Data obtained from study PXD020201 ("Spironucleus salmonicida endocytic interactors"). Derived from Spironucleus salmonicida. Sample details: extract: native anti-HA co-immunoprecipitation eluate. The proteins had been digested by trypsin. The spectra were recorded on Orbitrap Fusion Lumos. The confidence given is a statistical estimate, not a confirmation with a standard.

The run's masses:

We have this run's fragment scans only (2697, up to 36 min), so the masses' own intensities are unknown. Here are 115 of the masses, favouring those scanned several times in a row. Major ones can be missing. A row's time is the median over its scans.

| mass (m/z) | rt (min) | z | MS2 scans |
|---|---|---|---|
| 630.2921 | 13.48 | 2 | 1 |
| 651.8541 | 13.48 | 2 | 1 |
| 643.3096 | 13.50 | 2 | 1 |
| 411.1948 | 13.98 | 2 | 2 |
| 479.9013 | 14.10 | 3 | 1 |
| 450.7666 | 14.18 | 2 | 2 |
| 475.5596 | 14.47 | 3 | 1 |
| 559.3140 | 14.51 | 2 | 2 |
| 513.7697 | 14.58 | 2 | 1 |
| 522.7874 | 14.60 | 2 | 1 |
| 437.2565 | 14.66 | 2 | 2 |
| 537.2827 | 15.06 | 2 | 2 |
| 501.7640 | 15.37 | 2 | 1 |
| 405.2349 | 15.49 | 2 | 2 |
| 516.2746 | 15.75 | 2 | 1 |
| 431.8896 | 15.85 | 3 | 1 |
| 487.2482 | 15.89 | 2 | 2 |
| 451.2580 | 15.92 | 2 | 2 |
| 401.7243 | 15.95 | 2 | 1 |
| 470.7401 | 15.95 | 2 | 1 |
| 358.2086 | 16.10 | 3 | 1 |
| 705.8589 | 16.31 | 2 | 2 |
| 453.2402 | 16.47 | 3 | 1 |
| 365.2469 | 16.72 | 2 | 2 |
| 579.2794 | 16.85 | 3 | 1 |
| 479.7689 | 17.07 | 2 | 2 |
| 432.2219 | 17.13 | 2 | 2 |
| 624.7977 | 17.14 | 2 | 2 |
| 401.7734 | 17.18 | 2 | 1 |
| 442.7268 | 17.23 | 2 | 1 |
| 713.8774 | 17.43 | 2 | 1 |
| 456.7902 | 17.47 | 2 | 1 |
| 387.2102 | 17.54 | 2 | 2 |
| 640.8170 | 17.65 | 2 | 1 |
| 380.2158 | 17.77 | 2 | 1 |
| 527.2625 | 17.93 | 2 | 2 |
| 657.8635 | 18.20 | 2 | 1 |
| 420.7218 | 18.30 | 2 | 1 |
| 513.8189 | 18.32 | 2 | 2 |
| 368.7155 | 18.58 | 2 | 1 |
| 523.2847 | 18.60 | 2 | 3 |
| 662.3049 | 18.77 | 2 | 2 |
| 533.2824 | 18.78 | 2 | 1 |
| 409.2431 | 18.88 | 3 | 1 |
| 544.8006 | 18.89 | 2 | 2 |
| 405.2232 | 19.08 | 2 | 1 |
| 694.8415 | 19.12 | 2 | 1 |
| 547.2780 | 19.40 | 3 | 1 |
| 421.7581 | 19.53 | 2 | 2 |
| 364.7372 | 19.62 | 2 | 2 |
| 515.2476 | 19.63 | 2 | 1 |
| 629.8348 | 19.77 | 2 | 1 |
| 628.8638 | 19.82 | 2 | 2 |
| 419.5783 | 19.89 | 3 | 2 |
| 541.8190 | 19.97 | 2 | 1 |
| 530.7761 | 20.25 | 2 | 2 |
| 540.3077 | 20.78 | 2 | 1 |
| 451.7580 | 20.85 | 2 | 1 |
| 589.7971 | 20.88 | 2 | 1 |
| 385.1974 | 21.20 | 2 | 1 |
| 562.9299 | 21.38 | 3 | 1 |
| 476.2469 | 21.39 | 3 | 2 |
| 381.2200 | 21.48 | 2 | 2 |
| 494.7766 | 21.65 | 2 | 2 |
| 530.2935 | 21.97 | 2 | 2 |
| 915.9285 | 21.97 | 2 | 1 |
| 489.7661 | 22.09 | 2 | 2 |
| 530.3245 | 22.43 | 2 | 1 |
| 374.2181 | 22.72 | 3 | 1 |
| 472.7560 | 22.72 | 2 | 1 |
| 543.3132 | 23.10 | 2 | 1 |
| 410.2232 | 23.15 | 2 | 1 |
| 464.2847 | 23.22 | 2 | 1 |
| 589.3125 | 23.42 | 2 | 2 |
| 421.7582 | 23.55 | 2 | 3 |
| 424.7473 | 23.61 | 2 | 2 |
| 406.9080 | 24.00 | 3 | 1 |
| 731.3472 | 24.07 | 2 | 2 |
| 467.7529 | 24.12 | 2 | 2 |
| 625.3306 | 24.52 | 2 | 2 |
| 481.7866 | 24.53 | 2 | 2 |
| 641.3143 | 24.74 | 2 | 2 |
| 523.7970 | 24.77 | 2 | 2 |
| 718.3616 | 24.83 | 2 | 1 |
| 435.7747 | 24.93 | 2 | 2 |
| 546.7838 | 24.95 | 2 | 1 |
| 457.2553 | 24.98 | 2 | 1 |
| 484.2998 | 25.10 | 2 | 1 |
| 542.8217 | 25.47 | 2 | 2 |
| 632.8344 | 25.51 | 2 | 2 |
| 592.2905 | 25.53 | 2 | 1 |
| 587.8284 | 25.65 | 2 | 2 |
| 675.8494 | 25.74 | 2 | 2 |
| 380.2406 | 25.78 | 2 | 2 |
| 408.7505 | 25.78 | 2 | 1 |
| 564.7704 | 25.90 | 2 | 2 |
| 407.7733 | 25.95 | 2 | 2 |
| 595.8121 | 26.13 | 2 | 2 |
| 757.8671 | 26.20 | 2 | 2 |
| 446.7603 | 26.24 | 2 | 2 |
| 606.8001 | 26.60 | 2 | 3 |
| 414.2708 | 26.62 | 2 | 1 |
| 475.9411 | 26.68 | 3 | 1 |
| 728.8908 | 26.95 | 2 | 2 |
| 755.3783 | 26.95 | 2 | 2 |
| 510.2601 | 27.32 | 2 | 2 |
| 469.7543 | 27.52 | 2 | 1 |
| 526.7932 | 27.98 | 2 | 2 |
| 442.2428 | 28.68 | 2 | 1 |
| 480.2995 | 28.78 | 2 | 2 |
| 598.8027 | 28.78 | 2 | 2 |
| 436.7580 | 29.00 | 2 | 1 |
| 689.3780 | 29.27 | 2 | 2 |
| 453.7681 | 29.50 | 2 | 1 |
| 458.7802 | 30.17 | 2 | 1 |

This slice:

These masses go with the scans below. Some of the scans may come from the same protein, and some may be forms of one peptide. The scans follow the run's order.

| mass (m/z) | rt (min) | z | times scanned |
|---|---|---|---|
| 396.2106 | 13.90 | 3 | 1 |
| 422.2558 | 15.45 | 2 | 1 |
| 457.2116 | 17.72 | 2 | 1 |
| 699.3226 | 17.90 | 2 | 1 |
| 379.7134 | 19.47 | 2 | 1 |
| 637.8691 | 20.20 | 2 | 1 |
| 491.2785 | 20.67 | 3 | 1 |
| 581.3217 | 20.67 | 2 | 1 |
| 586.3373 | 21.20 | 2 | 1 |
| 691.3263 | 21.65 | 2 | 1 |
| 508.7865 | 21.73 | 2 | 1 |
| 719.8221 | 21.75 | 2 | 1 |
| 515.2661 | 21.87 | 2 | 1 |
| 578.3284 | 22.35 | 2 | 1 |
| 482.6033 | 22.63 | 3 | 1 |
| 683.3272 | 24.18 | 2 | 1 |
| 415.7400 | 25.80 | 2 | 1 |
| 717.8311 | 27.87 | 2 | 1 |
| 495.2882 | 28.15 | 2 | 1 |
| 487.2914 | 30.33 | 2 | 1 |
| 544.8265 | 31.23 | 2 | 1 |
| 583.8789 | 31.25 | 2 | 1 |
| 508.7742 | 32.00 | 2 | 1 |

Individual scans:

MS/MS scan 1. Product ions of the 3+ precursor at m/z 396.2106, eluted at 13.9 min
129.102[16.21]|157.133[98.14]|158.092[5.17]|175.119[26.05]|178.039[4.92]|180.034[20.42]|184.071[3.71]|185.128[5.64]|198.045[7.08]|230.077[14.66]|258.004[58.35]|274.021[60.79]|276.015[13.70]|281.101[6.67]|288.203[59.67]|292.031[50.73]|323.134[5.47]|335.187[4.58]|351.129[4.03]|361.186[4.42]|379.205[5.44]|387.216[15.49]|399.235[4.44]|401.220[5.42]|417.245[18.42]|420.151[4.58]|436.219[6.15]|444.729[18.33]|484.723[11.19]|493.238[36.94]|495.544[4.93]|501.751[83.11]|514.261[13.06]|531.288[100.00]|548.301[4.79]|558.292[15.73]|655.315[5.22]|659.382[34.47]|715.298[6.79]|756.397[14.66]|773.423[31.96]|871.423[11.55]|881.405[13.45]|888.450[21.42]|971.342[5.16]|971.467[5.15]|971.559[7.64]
Top candidate: AINDNKNEIR
ID confidence: near certain
Peak labels:
157.133: a2
158.092: y1-17
175.119: y1
185.128: b2
230.077: internal-ND
288.203: y2
387.216: y6(2+)
399.235: y3-18
417.245: y3
436.219: y7-17(2+)
444.729: y7(2+)
493.238: y8-17(2+)
501.751: y8(2+)
514.261: y4-17
531.288: y4
558.292: y9(2+)
659.382: y5
756.397: y6-17
773.423: y6
871.423: y7-17
881.405: b8-18
888.450: y7

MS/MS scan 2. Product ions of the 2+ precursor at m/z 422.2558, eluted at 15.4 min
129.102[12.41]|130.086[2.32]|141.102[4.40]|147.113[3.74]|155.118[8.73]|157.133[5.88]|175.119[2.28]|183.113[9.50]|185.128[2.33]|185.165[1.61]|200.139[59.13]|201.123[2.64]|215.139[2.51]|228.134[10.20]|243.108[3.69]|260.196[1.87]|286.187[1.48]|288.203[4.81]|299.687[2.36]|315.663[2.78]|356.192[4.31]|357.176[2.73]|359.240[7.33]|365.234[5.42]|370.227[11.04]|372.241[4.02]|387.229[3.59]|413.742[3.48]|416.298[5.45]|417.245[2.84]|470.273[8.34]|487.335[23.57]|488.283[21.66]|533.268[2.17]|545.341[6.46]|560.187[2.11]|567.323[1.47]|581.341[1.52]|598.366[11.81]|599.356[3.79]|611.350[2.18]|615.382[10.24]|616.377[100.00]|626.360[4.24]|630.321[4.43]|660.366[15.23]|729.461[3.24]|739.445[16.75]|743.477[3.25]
Top candidate: NIEALRK
ID confidence: likely
Peak labels:
129.102: y1-18
130.086: y1-17
147.113: y1
157.133: internal-AL-28
185.128: internal-AL
200.139: a2
228.134: b2
286.187: y2-17
299.687: y5-18(2+)
357.176: b3
365.234: y6(2+)
413.742: p-17(2+)
416.298: y3
470.273: internal-EALR
487.335: y4
598.366: y5-18
599.356: y5-17
616.377: y5
729.461: y6

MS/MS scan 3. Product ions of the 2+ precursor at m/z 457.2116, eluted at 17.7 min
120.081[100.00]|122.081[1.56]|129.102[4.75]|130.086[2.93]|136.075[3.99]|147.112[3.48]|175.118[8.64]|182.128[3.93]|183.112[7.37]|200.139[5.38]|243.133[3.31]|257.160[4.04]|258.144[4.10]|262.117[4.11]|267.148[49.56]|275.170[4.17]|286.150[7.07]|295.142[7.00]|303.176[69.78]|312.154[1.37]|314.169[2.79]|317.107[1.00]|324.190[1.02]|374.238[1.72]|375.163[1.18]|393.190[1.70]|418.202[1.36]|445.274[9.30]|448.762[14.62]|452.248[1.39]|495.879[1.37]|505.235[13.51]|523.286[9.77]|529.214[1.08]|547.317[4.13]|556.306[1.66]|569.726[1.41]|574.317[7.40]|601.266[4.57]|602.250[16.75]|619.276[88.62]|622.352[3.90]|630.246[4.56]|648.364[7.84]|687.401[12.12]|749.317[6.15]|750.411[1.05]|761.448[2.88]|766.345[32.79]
Top candidate: FFNSDQR
ID confidence: near certain
Peak labels:
120.081: imm F
175.118: y1
262.117: internal-FN
267.148: a2
286.150: y2-17
295.142: b2
303.176: y2
317.107: internal-NSD
375.163: y6-17(2+)
418.202: y3
505.235: y4
601.266: y5-18
602.250: y5-17
619.276: y5
749.317: y6-17
766.345: y6
Apparently also in the isolation window: QVLEAVQK, charge 2, m/z 457.77; its peaks: y1 147.112, y2 275.170, y3 374.238, y4 445.274, y5 574.317, y6 687.401

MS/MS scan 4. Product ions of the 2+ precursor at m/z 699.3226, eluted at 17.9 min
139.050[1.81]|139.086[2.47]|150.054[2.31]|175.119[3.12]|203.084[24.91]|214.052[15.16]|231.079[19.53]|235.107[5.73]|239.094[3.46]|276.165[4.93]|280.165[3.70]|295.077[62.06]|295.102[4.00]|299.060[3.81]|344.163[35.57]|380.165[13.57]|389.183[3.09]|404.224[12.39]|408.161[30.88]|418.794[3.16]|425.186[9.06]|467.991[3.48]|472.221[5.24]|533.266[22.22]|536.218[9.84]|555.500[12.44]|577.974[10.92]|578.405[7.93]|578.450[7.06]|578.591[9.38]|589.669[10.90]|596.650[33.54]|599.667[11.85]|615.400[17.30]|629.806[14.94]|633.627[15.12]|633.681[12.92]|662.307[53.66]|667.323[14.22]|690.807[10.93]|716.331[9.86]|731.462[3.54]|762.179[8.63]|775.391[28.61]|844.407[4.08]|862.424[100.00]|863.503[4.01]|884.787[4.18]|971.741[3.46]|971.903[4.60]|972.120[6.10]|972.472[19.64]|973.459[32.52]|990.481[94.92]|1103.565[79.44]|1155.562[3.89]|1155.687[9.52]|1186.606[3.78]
Top candidate: M[Oxidation]M[Oxidation]IQSIEEQTR
ID confidence: near certain
Peak labels:
175.119: y1
231.079: b2-64
276.165: y2
295.077: b2
344.163: b3-64
380.165: a3
389.183: internal-M[Oxidation]IQ
404.224: y3
408.161: b3
472.221: b4-64
533.266: y4
536.218: b4
662.307: y5
667.323: p-64(2+)
690.807: p-17(2+)
775.391: y6
844.407: y7-18
862.424: y7
972.472: y8-18
973.459: y8-17
990.481: y8
1103.565: y9
1186.606: y10-64

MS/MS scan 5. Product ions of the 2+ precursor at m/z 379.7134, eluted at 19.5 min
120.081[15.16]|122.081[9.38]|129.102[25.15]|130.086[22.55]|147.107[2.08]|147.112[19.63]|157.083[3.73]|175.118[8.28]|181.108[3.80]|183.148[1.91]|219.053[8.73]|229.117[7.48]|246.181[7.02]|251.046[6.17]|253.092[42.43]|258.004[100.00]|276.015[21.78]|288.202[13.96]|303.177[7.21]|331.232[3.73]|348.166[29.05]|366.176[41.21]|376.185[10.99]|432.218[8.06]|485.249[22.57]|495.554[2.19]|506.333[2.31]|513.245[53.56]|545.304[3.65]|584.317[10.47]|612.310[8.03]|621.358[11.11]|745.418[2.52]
Top candidate: NLGMPVK
ID confidence: toss-up
Peak labels:
129.102: y1-18
130.086: y1-17
147.112: y1
246.181: y2
513.245: b5
612.310: b6

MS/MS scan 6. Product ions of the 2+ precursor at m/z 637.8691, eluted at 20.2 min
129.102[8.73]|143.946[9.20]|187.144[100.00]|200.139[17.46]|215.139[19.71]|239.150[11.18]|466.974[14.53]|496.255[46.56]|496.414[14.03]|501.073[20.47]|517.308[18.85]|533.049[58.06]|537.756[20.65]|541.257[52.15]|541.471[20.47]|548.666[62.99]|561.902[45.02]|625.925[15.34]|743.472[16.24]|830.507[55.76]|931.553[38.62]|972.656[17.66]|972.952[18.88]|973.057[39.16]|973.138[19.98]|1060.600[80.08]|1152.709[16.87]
Top candidate: TLETSLINQKK
ID confidence: near certain
Peak labels:
129.102: y1-18
187.144: a2
215.139: b2
517.308: y4
743.472: y6
830.507: y7
931.553: y8
1060.600: y9

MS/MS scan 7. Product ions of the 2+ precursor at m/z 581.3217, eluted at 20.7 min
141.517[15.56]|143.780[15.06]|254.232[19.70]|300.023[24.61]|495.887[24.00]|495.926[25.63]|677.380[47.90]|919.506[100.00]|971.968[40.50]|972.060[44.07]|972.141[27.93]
Top candidate: EIEISDLKSK
ID confidence: toss-up
Peak labels:
677.380: y6
919.506: y8

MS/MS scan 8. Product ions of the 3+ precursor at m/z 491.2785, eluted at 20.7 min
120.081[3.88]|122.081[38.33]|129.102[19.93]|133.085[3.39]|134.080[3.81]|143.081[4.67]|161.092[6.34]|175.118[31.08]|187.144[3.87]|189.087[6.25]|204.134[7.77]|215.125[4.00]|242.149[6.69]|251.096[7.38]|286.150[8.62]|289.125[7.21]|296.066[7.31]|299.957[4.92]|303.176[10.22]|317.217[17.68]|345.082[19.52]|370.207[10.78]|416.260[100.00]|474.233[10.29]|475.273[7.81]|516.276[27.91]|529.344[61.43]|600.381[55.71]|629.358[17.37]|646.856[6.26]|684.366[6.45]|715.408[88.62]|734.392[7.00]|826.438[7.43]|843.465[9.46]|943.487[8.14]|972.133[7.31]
Top candidate: STKAQLQDAIIQR
ID confidence: near certain
Peak labels:
161.092: a2
175.118: y1
189.087: b2
242.149: internal-QL
286.150: y2-17
303.176: y2
370.207: b4-18
416.260: y3
516.276: b5
529.344: y4
600.381: y5
629.358: b6
715.408: y6
826.438: y7-17
843.465: y7
943.487: b9

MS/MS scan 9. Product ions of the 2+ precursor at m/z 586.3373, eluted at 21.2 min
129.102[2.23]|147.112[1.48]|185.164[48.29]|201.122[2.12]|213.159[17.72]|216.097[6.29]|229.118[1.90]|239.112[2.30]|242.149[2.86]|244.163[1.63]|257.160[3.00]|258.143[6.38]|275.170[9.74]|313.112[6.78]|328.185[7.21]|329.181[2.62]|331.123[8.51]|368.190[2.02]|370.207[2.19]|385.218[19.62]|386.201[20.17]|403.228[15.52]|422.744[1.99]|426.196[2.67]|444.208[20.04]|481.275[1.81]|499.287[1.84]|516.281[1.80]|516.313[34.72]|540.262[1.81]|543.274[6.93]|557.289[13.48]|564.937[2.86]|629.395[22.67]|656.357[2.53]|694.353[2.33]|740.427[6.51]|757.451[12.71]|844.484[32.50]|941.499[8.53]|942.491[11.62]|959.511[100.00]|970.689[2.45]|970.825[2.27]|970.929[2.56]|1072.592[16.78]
Top candidate: VLDSQIIQQK
ID confidence: near certain
Peak labels:
129.102: y1-18
147.112: y1
185.164: a2
201.122: internal-LD-28
213.159: b2
216.097: internal-SQ
229.118: internal-LD
242.149: internal-QI
257.160: y2-18
258.143: y2-17
275.170: y2
313.112: internal-DSQ-18
328.185: b3
329.181: internal-SQI
331.123: internal-DSQ
370.207: internal-IQQ
385.218: y3-18
386.201: y3-17
403.228: y3
422.744: y7(2+)
444.208: internal-LDSQ
499.287: y4-17
516.313: y4
543.274: b5
629.395: y5
656.357: b6
740.427: y6-17
757.451: y6
844.484: y7
941.499: y8-18
942.491: y8-17
959.511: y8
1072.592: y9

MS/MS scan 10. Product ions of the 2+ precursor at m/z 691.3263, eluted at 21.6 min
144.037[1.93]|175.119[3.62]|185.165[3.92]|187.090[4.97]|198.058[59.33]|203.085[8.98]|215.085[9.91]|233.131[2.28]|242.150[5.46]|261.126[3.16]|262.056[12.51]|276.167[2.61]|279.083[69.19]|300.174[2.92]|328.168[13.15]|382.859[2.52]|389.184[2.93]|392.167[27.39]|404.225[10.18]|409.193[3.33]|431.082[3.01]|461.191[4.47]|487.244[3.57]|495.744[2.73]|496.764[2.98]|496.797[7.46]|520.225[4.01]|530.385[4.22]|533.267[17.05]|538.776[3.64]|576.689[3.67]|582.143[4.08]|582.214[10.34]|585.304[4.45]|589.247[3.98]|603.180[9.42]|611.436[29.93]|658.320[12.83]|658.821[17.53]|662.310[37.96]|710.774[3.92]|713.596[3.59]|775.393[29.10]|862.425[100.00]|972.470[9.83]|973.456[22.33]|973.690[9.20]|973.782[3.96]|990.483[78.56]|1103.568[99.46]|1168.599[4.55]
Relative to scan 4, the neutral mass is about 15.99 Da lighter. The peaks in common include scan 4's y2, y3, y4, y5, y6, y7, y8 and y9. Moved by the same mass: scan 4's b2 to 279.083, b3 to 392.167, b4 to 520.225.
Top candidate: MM[Oxidation]IQSIEEQTR
ID confidence: likely
Next best: M[Oxidation]MIQSIEEQTR (long shot)
Peak labels for the leading candidate:
175.119: y1
215.085: b2-64
233.131: internal-M[Oxidation]I-28
242.150: internal-IQ
261.126: internal-M[Oxidation]I
276.167: y2
279.083: b2
328.168: b3-64
389.184: internal-M[Oxidation]IQ
392.167: b3
404.225: y3
495.744: y8(2+)
520.225: b4
533.267: y4
589.247: b5-18
662.310: y5
775.393: y6
862.425: y7
972.470: y8-18
973.456: y8-17
990.483: y8
1103.568: y9

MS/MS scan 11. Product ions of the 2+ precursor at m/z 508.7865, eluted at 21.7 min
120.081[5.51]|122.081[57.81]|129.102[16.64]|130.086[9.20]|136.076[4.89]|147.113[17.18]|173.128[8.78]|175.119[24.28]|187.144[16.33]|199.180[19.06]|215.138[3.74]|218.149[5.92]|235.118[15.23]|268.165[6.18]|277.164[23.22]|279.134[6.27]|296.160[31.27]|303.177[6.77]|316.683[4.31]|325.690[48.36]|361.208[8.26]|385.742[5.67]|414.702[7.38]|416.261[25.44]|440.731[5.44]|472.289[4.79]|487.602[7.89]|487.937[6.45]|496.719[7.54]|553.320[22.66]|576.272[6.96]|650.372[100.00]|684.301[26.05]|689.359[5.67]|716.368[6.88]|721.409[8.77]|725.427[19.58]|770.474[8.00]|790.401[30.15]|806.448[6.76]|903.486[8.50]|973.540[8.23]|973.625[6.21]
Top candidate: [Gln->pyro-Glu]-QALAPHLQR
ID confidence: near certain
Peak labels:
175.119: y1
235.118: internal-PH
268.165: a3
277.164: y4(2+)
279.134: b3-17
296.160: b3
303.177: y2
325.690: y5(2+)
361.208: y6(2+)
416.261: y3
553.320: y4
650.372: y5
721.409: y6

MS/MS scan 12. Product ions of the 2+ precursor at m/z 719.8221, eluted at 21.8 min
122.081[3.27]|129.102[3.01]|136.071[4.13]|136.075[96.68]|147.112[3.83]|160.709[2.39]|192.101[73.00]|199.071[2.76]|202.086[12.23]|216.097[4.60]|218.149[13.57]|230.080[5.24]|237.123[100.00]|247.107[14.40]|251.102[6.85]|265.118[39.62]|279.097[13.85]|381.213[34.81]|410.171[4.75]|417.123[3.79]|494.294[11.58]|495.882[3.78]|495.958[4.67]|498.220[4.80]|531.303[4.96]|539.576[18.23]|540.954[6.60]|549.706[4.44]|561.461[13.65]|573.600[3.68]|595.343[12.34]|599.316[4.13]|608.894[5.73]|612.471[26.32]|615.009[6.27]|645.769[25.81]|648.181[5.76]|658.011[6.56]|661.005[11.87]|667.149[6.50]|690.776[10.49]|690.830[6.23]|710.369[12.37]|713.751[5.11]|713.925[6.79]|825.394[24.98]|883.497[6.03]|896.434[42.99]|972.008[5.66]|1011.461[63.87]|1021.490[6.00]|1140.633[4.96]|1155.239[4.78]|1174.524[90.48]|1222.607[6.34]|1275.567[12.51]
Top candidate: YTYDADDTIYAK
ID confidence: near certain
Peak labels:
129.102: y1-18
136.075: imm Y
147.112: y1
218.149: y2
237.123: a2
247.107: b2-18
251.102: internal-YD-28
265.118: b2
279.097: internal-YD
381.213: y3
410.171: b3-18
417.123: internal-DADD
494.294: y4
595.343: y5
710.369: y6
825.394: y7
896.434: y8
1011.461: y9
1174.524: y10
1275.567: y11

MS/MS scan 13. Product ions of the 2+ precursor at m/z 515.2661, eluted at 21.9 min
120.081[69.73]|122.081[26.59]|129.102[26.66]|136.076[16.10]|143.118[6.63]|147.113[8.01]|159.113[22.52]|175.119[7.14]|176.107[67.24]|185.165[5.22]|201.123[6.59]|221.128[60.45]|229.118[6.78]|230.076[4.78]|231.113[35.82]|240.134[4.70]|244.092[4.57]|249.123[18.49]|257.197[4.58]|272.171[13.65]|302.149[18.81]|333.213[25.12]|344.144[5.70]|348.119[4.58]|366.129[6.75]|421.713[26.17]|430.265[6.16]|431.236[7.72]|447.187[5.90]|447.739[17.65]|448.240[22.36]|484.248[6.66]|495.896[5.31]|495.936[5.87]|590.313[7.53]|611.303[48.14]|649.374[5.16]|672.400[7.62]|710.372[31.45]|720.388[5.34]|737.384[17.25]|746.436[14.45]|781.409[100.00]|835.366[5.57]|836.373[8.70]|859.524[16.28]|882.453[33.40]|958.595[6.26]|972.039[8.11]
Top candidate: FTAVYDSVK
ID confidence: near certain
Peak labels:
120.081: imm F
129.102: y1-18
136.076: imm Y
147.113: y1
221.128: a2
231.113: b2-18
249.123: b2
302.149: b3-18
333.213: y3
348.119: internal-YDS-18
366.129: internal-YDS
448.240: y4
611.303: y5
710.372: y6
781.409: y7
882.453: y8

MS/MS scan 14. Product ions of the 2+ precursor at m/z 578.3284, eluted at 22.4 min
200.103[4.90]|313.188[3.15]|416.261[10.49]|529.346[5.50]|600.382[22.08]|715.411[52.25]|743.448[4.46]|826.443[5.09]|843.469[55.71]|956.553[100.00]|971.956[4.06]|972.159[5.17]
Against scan 8, the neutral mass is about 316.17 Da lighter. Shared peaks include that scan's y3, y4, y5, y6 and y7. Shifted by that mass: scan 8's b5 to 200.103 (b2 here), b6 to 313.188 (b3 here).
Top candidate: AQLQDAIIQR
ID confidence: near certain
Peak labels:
200.103: b2
313.188: b3
416.261: y3
529.346: y4
600.382: y5
715.411: y6
826.443: y7-17
843.469: y7
956.553: y8

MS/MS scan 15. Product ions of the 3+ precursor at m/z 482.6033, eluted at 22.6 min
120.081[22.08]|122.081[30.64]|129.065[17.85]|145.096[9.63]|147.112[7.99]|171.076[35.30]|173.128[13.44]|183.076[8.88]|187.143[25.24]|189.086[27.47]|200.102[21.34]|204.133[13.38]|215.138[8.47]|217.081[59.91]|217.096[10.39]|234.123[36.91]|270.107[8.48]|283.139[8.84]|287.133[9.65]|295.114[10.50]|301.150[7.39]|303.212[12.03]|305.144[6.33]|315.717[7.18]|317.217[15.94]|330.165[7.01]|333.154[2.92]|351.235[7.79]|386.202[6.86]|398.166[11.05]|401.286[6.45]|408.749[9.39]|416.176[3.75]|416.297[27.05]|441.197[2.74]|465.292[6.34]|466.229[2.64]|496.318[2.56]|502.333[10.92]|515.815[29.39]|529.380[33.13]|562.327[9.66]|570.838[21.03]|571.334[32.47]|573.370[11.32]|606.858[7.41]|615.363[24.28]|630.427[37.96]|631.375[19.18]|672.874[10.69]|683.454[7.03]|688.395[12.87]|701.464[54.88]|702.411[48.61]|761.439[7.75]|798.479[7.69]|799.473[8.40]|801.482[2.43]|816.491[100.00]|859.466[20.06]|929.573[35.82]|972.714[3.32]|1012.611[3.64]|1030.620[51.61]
Top candidate: TDAQTLDATLIRK
ID confidence: near certain
Peak labels:
147.112: y1
187.143: internal-TL-28
189.086: a2
200.102: internal-AQ
215.138: internal-TL
217.081: b2
270.107: b3-18
283.139: internal-AQT-18
301.150: internal-AQT
303.212: y2
315.717: y5(2+)
330.165: internal-TLD
351.235: y6(2+)
398.166: b4-18
408.749: y7(2+)
416.176: b4
416.297: y3
465.292: y8(2+)
515.815: y9(2+)
529.380: y4
570.838: y10-18(2+)
571.334: y10-17(2+)
615.363: y11(2+)
630.427: y5
672.874: y12(2+)
683.454: y6-18
701.464: y6
798.479: y7-18
816.491: y7
929.573: y8
1012.611: y9-18
1030.620: y9

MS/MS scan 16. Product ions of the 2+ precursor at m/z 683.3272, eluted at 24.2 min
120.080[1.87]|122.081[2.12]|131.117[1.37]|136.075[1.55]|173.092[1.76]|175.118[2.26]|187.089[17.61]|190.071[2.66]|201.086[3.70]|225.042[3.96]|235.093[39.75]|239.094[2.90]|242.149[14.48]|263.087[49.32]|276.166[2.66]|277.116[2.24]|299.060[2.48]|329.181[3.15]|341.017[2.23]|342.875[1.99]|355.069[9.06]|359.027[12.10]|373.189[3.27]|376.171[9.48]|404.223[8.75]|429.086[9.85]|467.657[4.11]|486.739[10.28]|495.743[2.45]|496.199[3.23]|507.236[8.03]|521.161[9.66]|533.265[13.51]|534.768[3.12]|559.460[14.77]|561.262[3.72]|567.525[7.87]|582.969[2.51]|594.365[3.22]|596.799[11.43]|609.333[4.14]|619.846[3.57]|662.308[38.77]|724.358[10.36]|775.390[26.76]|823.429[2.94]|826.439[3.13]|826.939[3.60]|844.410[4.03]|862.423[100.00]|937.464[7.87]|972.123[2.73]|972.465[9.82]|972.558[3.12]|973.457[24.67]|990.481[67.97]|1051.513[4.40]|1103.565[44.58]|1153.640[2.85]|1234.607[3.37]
Compared with scan 4, the neutral mass is about 31.99 Da lighter. The peaks in common include that scan's y2, y3, y4, y5, y6, y7, y8 and y9. Shifted by that mass: scan 4's b2 to 263.087, b3 to 376.171.
Top candidate: MMIQSIEEQTR
ID confidence: near certain
Peak labels:
175.118: y1
235.093: a2
242.149: internal-IQ
263.087: b2
276.166: y2
329.181: internal-IQS
373.189: internal-MIQ
376.171: b3
404.223: y3
486.739: y8-18(2+)
495.743: y8(2+)
533.265: y4
662.308: y5
775.390: y6
844.410: y7-18
862.423: y7
972.465: y8-18
973.457: y8-17
990.481: y8
1103.565: y9
1234.607: y10

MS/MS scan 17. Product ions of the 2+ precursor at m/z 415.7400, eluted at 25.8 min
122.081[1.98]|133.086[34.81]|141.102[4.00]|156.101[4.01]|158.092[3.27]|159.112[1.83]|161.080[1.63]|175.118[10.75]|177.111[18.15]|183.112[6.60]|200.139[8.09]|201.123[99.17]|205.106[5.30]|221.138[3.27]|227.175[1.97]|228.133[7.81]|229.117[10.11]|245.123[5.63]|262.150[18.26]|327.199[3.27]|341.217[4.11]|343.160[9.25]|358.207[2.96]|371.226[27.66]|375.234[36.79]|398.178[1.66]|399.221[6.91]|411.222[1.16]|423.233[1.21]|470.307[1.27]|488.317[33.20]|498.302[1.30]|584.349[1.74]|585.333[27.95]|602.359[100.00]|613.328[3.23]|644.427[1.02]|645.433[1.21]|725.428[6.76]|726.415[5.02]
Top candidate: DLNLLSR
ID confidence: near certain
Peak labels:
158.092: y1-17
175.118: y1
200.139: internal-LN-28
201.123: a2
227.175: internal-LL
228.133: internal-LN
229.117: b2
245.123: y2-17
262.150: y2
341.217: internal-LNL
343.160: b3
358.207: y3-17
375.234: y3
470.307: y4-18
488.317: y4
584.349: y5-18
585.333: y5-17
602.359: y5

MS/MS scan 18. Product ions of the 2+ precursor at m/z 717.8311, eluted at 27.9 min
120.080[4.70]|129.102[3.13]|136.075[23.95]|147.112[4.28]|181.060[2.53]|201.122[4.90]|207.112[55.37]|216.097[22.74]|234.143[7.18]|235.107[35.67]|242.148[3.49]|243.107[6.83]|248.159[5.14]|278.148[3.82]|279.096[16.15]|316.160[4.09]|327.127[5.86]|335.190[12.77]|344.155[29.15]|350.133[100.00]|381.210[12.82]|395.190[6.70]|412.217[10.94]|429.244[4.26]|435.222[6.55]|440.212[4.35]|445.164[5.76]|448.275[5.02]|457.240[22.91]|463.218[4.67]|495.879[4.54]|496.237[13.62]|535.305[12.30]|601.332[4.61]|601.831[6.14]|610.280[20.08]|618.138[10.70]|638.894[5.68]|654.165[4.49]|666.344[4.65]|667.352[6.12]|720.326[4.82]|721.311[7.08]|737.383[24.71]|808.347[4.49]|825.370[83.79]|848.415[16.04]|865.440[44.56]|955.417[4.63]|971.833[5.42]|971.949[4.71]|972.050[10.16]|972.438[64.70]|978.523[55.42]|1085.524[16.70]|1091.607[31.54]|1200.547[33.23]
Top candidate: AYDLFSQNDFSK
ID confidence: near certain
Peak labels:
120.080: imm F
129.102: y1-18
136.075: imm Y
147.112: y1
207.112: a2
216.097: internal-SQ
234.143: y2
235.107: b2
243.107: internal-QN
279.096: internal-YD
350.133: b3
381.210: y3
435.222: a4
445.164: internal-SQND
463.218: b4
496.237: y4
610.280: b5
720.326: y6-18
721.311: y6-17
808.347: b7-17
825.370: b7
955.417: y8-17
972.438: y8
1085.524: y9
1200.547: y10

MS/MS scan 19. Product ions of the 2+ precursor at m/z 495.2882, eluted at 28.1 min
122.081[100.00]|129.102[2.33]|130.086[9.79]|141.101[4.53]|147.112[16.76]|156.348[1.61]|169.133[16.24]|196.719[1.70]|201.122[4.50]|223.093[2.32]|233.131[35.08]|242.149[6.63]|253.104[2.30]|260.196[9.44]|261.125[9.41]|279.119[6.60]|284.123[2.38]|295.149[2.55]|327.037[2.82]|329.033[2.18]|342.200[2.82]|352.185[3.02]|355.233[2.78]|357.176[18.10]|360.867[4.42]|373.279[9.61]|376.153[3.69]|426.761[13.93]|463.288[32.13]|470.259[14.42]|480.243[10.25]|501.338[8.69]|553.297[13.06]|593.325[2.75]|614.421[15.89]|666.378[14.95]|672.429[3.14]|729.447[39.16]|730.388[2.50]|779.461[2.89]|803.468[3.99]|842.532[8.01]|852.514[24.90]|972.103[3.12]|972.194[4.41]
Top candidate: M[Oxidation]LDIQLIK
ID confidence: near certain
Peak labels:
129.102: y1-18
130.086: y1-17
147.112: y1
233.131: a2
260.196: y2
261.125: b2
342.200: internal-LDI
355.233: internal-IQL
357.176: internal-DIQ
373.279: y3
376.153: b3
463.288: p-64(2+)
470.259: internal-LDIQ
501.338: y4
553.297: b5-64
614.421: y5
666.378: b6-64
729.447: y6
779.461: b7-64
842.532: y7

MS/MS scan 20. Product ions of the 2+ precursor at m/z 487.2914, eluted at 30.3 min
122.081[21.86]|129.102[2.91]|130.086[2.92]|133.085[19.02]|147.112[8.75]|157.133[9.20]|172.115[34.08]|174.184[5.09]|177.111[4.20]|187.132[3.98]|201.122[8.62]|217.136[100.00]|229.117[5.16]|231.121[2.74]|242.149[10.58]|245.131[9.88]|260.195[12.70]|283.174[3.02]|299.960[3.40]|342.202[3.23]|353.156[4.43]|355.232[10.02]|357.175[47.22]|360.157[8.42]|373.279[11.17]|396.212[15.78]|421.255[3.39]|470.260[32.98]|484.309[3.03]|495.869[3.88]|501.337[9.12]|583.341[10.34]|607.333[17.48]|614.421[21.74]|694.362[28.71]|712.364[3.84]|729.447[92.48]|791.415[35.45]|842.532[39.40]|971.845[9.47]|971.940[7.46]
Relative to scan 19, the neutral mass is about 15.99 Da lighter. Shared peaks include scan 19's y1, y2, y3, y4, y5, y6 and y7. Moved by the same mass: scan 19's b2 to 245.131, b3 to 360.157.
Top candidate: MLDIQLIK
ID confidence: near certain
Peak labels:
129.102: y1-18
130.086: y1-17
147.112: y1
201.122: internal-LD-28
217.136: a2
229.117: internal-LD
242.149: internal-IQ
245.131: b2
260.195: y2
342.202: internal-LDI
355.232: internal-IQL
357.175: internal-DIQ
360.157: b3
373.279: y3
470.260: internal-LDIQ
484.309: y4-17
501.337: y4
614.421: y5
729.447: y6
842.532: y7

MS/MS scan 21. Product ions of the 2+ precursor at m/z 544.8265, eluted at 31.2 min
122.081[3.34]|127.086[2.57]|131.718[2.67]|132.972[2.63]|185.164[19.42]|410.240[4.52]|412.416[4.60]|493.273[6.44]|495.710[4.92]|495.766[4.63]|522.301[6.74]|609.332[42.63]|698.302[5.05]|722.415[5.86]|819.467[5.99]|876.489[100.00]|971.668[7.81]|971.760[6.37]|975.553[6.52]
Top candidate: LVGPLSALYR
ID confidence: near certain
Peak labels:
185.164: a2
410.240: y7(2+)
522.301: y4
609.332: y5
722.415: y6
819.467: y7
876.489: y8
975.553: y9

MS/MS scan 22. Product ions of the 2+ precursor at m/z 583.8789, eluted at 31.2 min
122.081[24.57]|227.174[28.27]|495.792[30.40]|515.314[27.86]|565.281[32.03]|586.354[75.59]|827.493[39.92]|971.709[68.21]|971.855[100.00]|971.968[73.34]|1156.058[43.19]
Top candidate: LLLLQAAPLSK
ID confidence: very likely
Peak labels:
227.174: b2
515.314: y5
586.354: y6
827.493: y8

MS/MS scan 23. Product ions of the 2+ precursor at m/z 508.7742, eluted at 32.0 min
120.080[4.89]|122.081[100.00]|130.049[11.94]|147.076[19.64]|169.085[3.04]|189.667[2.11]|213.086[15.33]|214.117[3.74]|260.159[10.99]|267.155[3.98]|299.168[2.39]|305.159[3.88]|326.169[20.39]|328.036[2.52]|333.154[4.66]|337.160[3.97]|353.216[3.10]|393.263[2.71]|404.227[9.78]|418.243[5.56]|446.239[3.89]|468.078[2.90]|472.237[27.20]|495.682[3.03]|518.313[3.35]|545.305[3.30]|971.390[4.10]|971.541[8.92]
Top candidate: VGGAFLPDLQ
ID confidence: very likely
Peak labels:
120.080: imm F
130.049: y1-17
147.076: y1
214.117: b3
260.159: y2
326.169: internal-LPD
333.154: internal-GGAF
472.237: y4
545.305: b6

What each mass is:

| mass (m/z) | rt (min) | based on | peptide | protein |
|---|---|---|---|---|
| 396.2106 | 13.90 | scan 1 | AINDNKNEIR | WD40 and SMC domain-containing protein (V6LQX5) |
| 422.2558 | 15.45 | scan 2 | NIEALRK (uncertain) | Uncharacterized protein (A0A9P8RUP8), if the peptide is right |
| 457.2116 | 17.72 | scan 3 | FFNSDQR | Uncharacterized protein (A0A9P8RUP8) |
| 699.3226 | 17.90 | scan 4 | M[Oxidation]M[Oxidation]IQSIEEQTR | Uncharacterized protein (A0A9P8RUP8) |
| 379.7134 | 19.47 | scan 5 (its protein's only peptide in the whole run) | NLGMPVK (uncertain) | Chaperone protein DnaJ (V6LF16), if the peptide is right (rests on one peptide) |
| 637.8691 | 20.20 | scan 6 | TLETSLINQKK | WD40 and SMC domain-containing protein (V6LQX5) |
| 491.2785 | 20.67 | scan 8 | STKAQLQDAIIQR | Uncharacterized protein (A0A9P8RUP8) |
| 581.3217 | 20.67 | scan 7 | EIEISDLKSK (uncertain) | WD40 and SMC domain-containing protein (V6LQX5), if the peptide is right |
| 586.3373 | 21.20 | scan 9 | VLDSQIIQQK | WD40 and SMC domain-containing protein (V6LQX5) |
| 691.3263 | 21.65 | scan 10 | MM[Oxidation]IQSIEEQTR (site uncertain) | Uncharacterized protein (A0A9P8RUP8) |
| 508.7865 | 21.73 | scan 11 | [Gln->pyro-Glu]-QALAPHLQR | Uncharacterized protein (A0A9P8RUP8) |
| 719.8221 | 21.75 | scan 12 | YTYDADDTIYAK | a variant or close relative of Uncharacterized protein (A0A9P8RUP8) |
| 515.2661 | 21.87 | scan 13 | FTAVYDSVK | Uncharacterized protein (A0A9P8RUP8) |
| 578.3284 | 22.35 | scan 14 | AQLQDAIIQR | Uncharacterized protein (A0A9P8RUP8) |
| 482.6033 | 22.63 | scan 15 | TDAQTLDATLIRK | Uncharacterized protein (A0A9P8RUP8) |
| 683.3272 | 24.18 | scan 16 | MMIQSIEEQTR | Uncharacterized protein (A0A9P8RUP8) |
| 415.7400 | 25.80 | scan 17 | DLNLLSR | Uncharacterized protein (A0A9P8RUP8) |
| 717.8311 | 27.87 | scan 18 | AYDLFSQNDFSK | Uncharacterized protein (A0A9P8RUP8) |
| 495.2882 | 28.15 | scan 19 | M[Oxidation]LDIQLIK | Uncharacterized protein (A0A9P8RUP8) |
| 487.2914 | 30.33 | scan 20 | MLDIQLIK | Uncharacterized protein (A0A9P8RUP8) |
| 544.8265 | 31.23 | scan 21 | LVGPLSALYR | Uncharacterized protein (A0A9P8RUP8) |
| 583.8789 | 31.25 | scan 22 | LLLLQAAPLSK | Uncharacterized protein (A0A9P8RUP8) |
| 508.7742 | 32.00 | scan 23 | VGGAFLPDLQ | WD40 and SMC domain-containing protein (V6LQX5) |

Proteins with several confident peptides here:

- Scans 1, 6, 9 and 23: 4 peptides of WD40 and SMC domain-containing protein (SS50377_12942, V6LQX5). These scans cover residues 1141-1151, 1173-1182, 1299-1308 and 1462-1471 of its 1471 residues. Scan 7 may belong here too.
- Scans 3, 4, 8, 10, 11, 12, 13, 14, 15, 16, 17, 18, 19, 20, 21 and 22: 13 peptides of Uncharacterized protein (SS50377_27914, A0A9P8RUP8) or of its close relatives. Scan 2 may belong here too.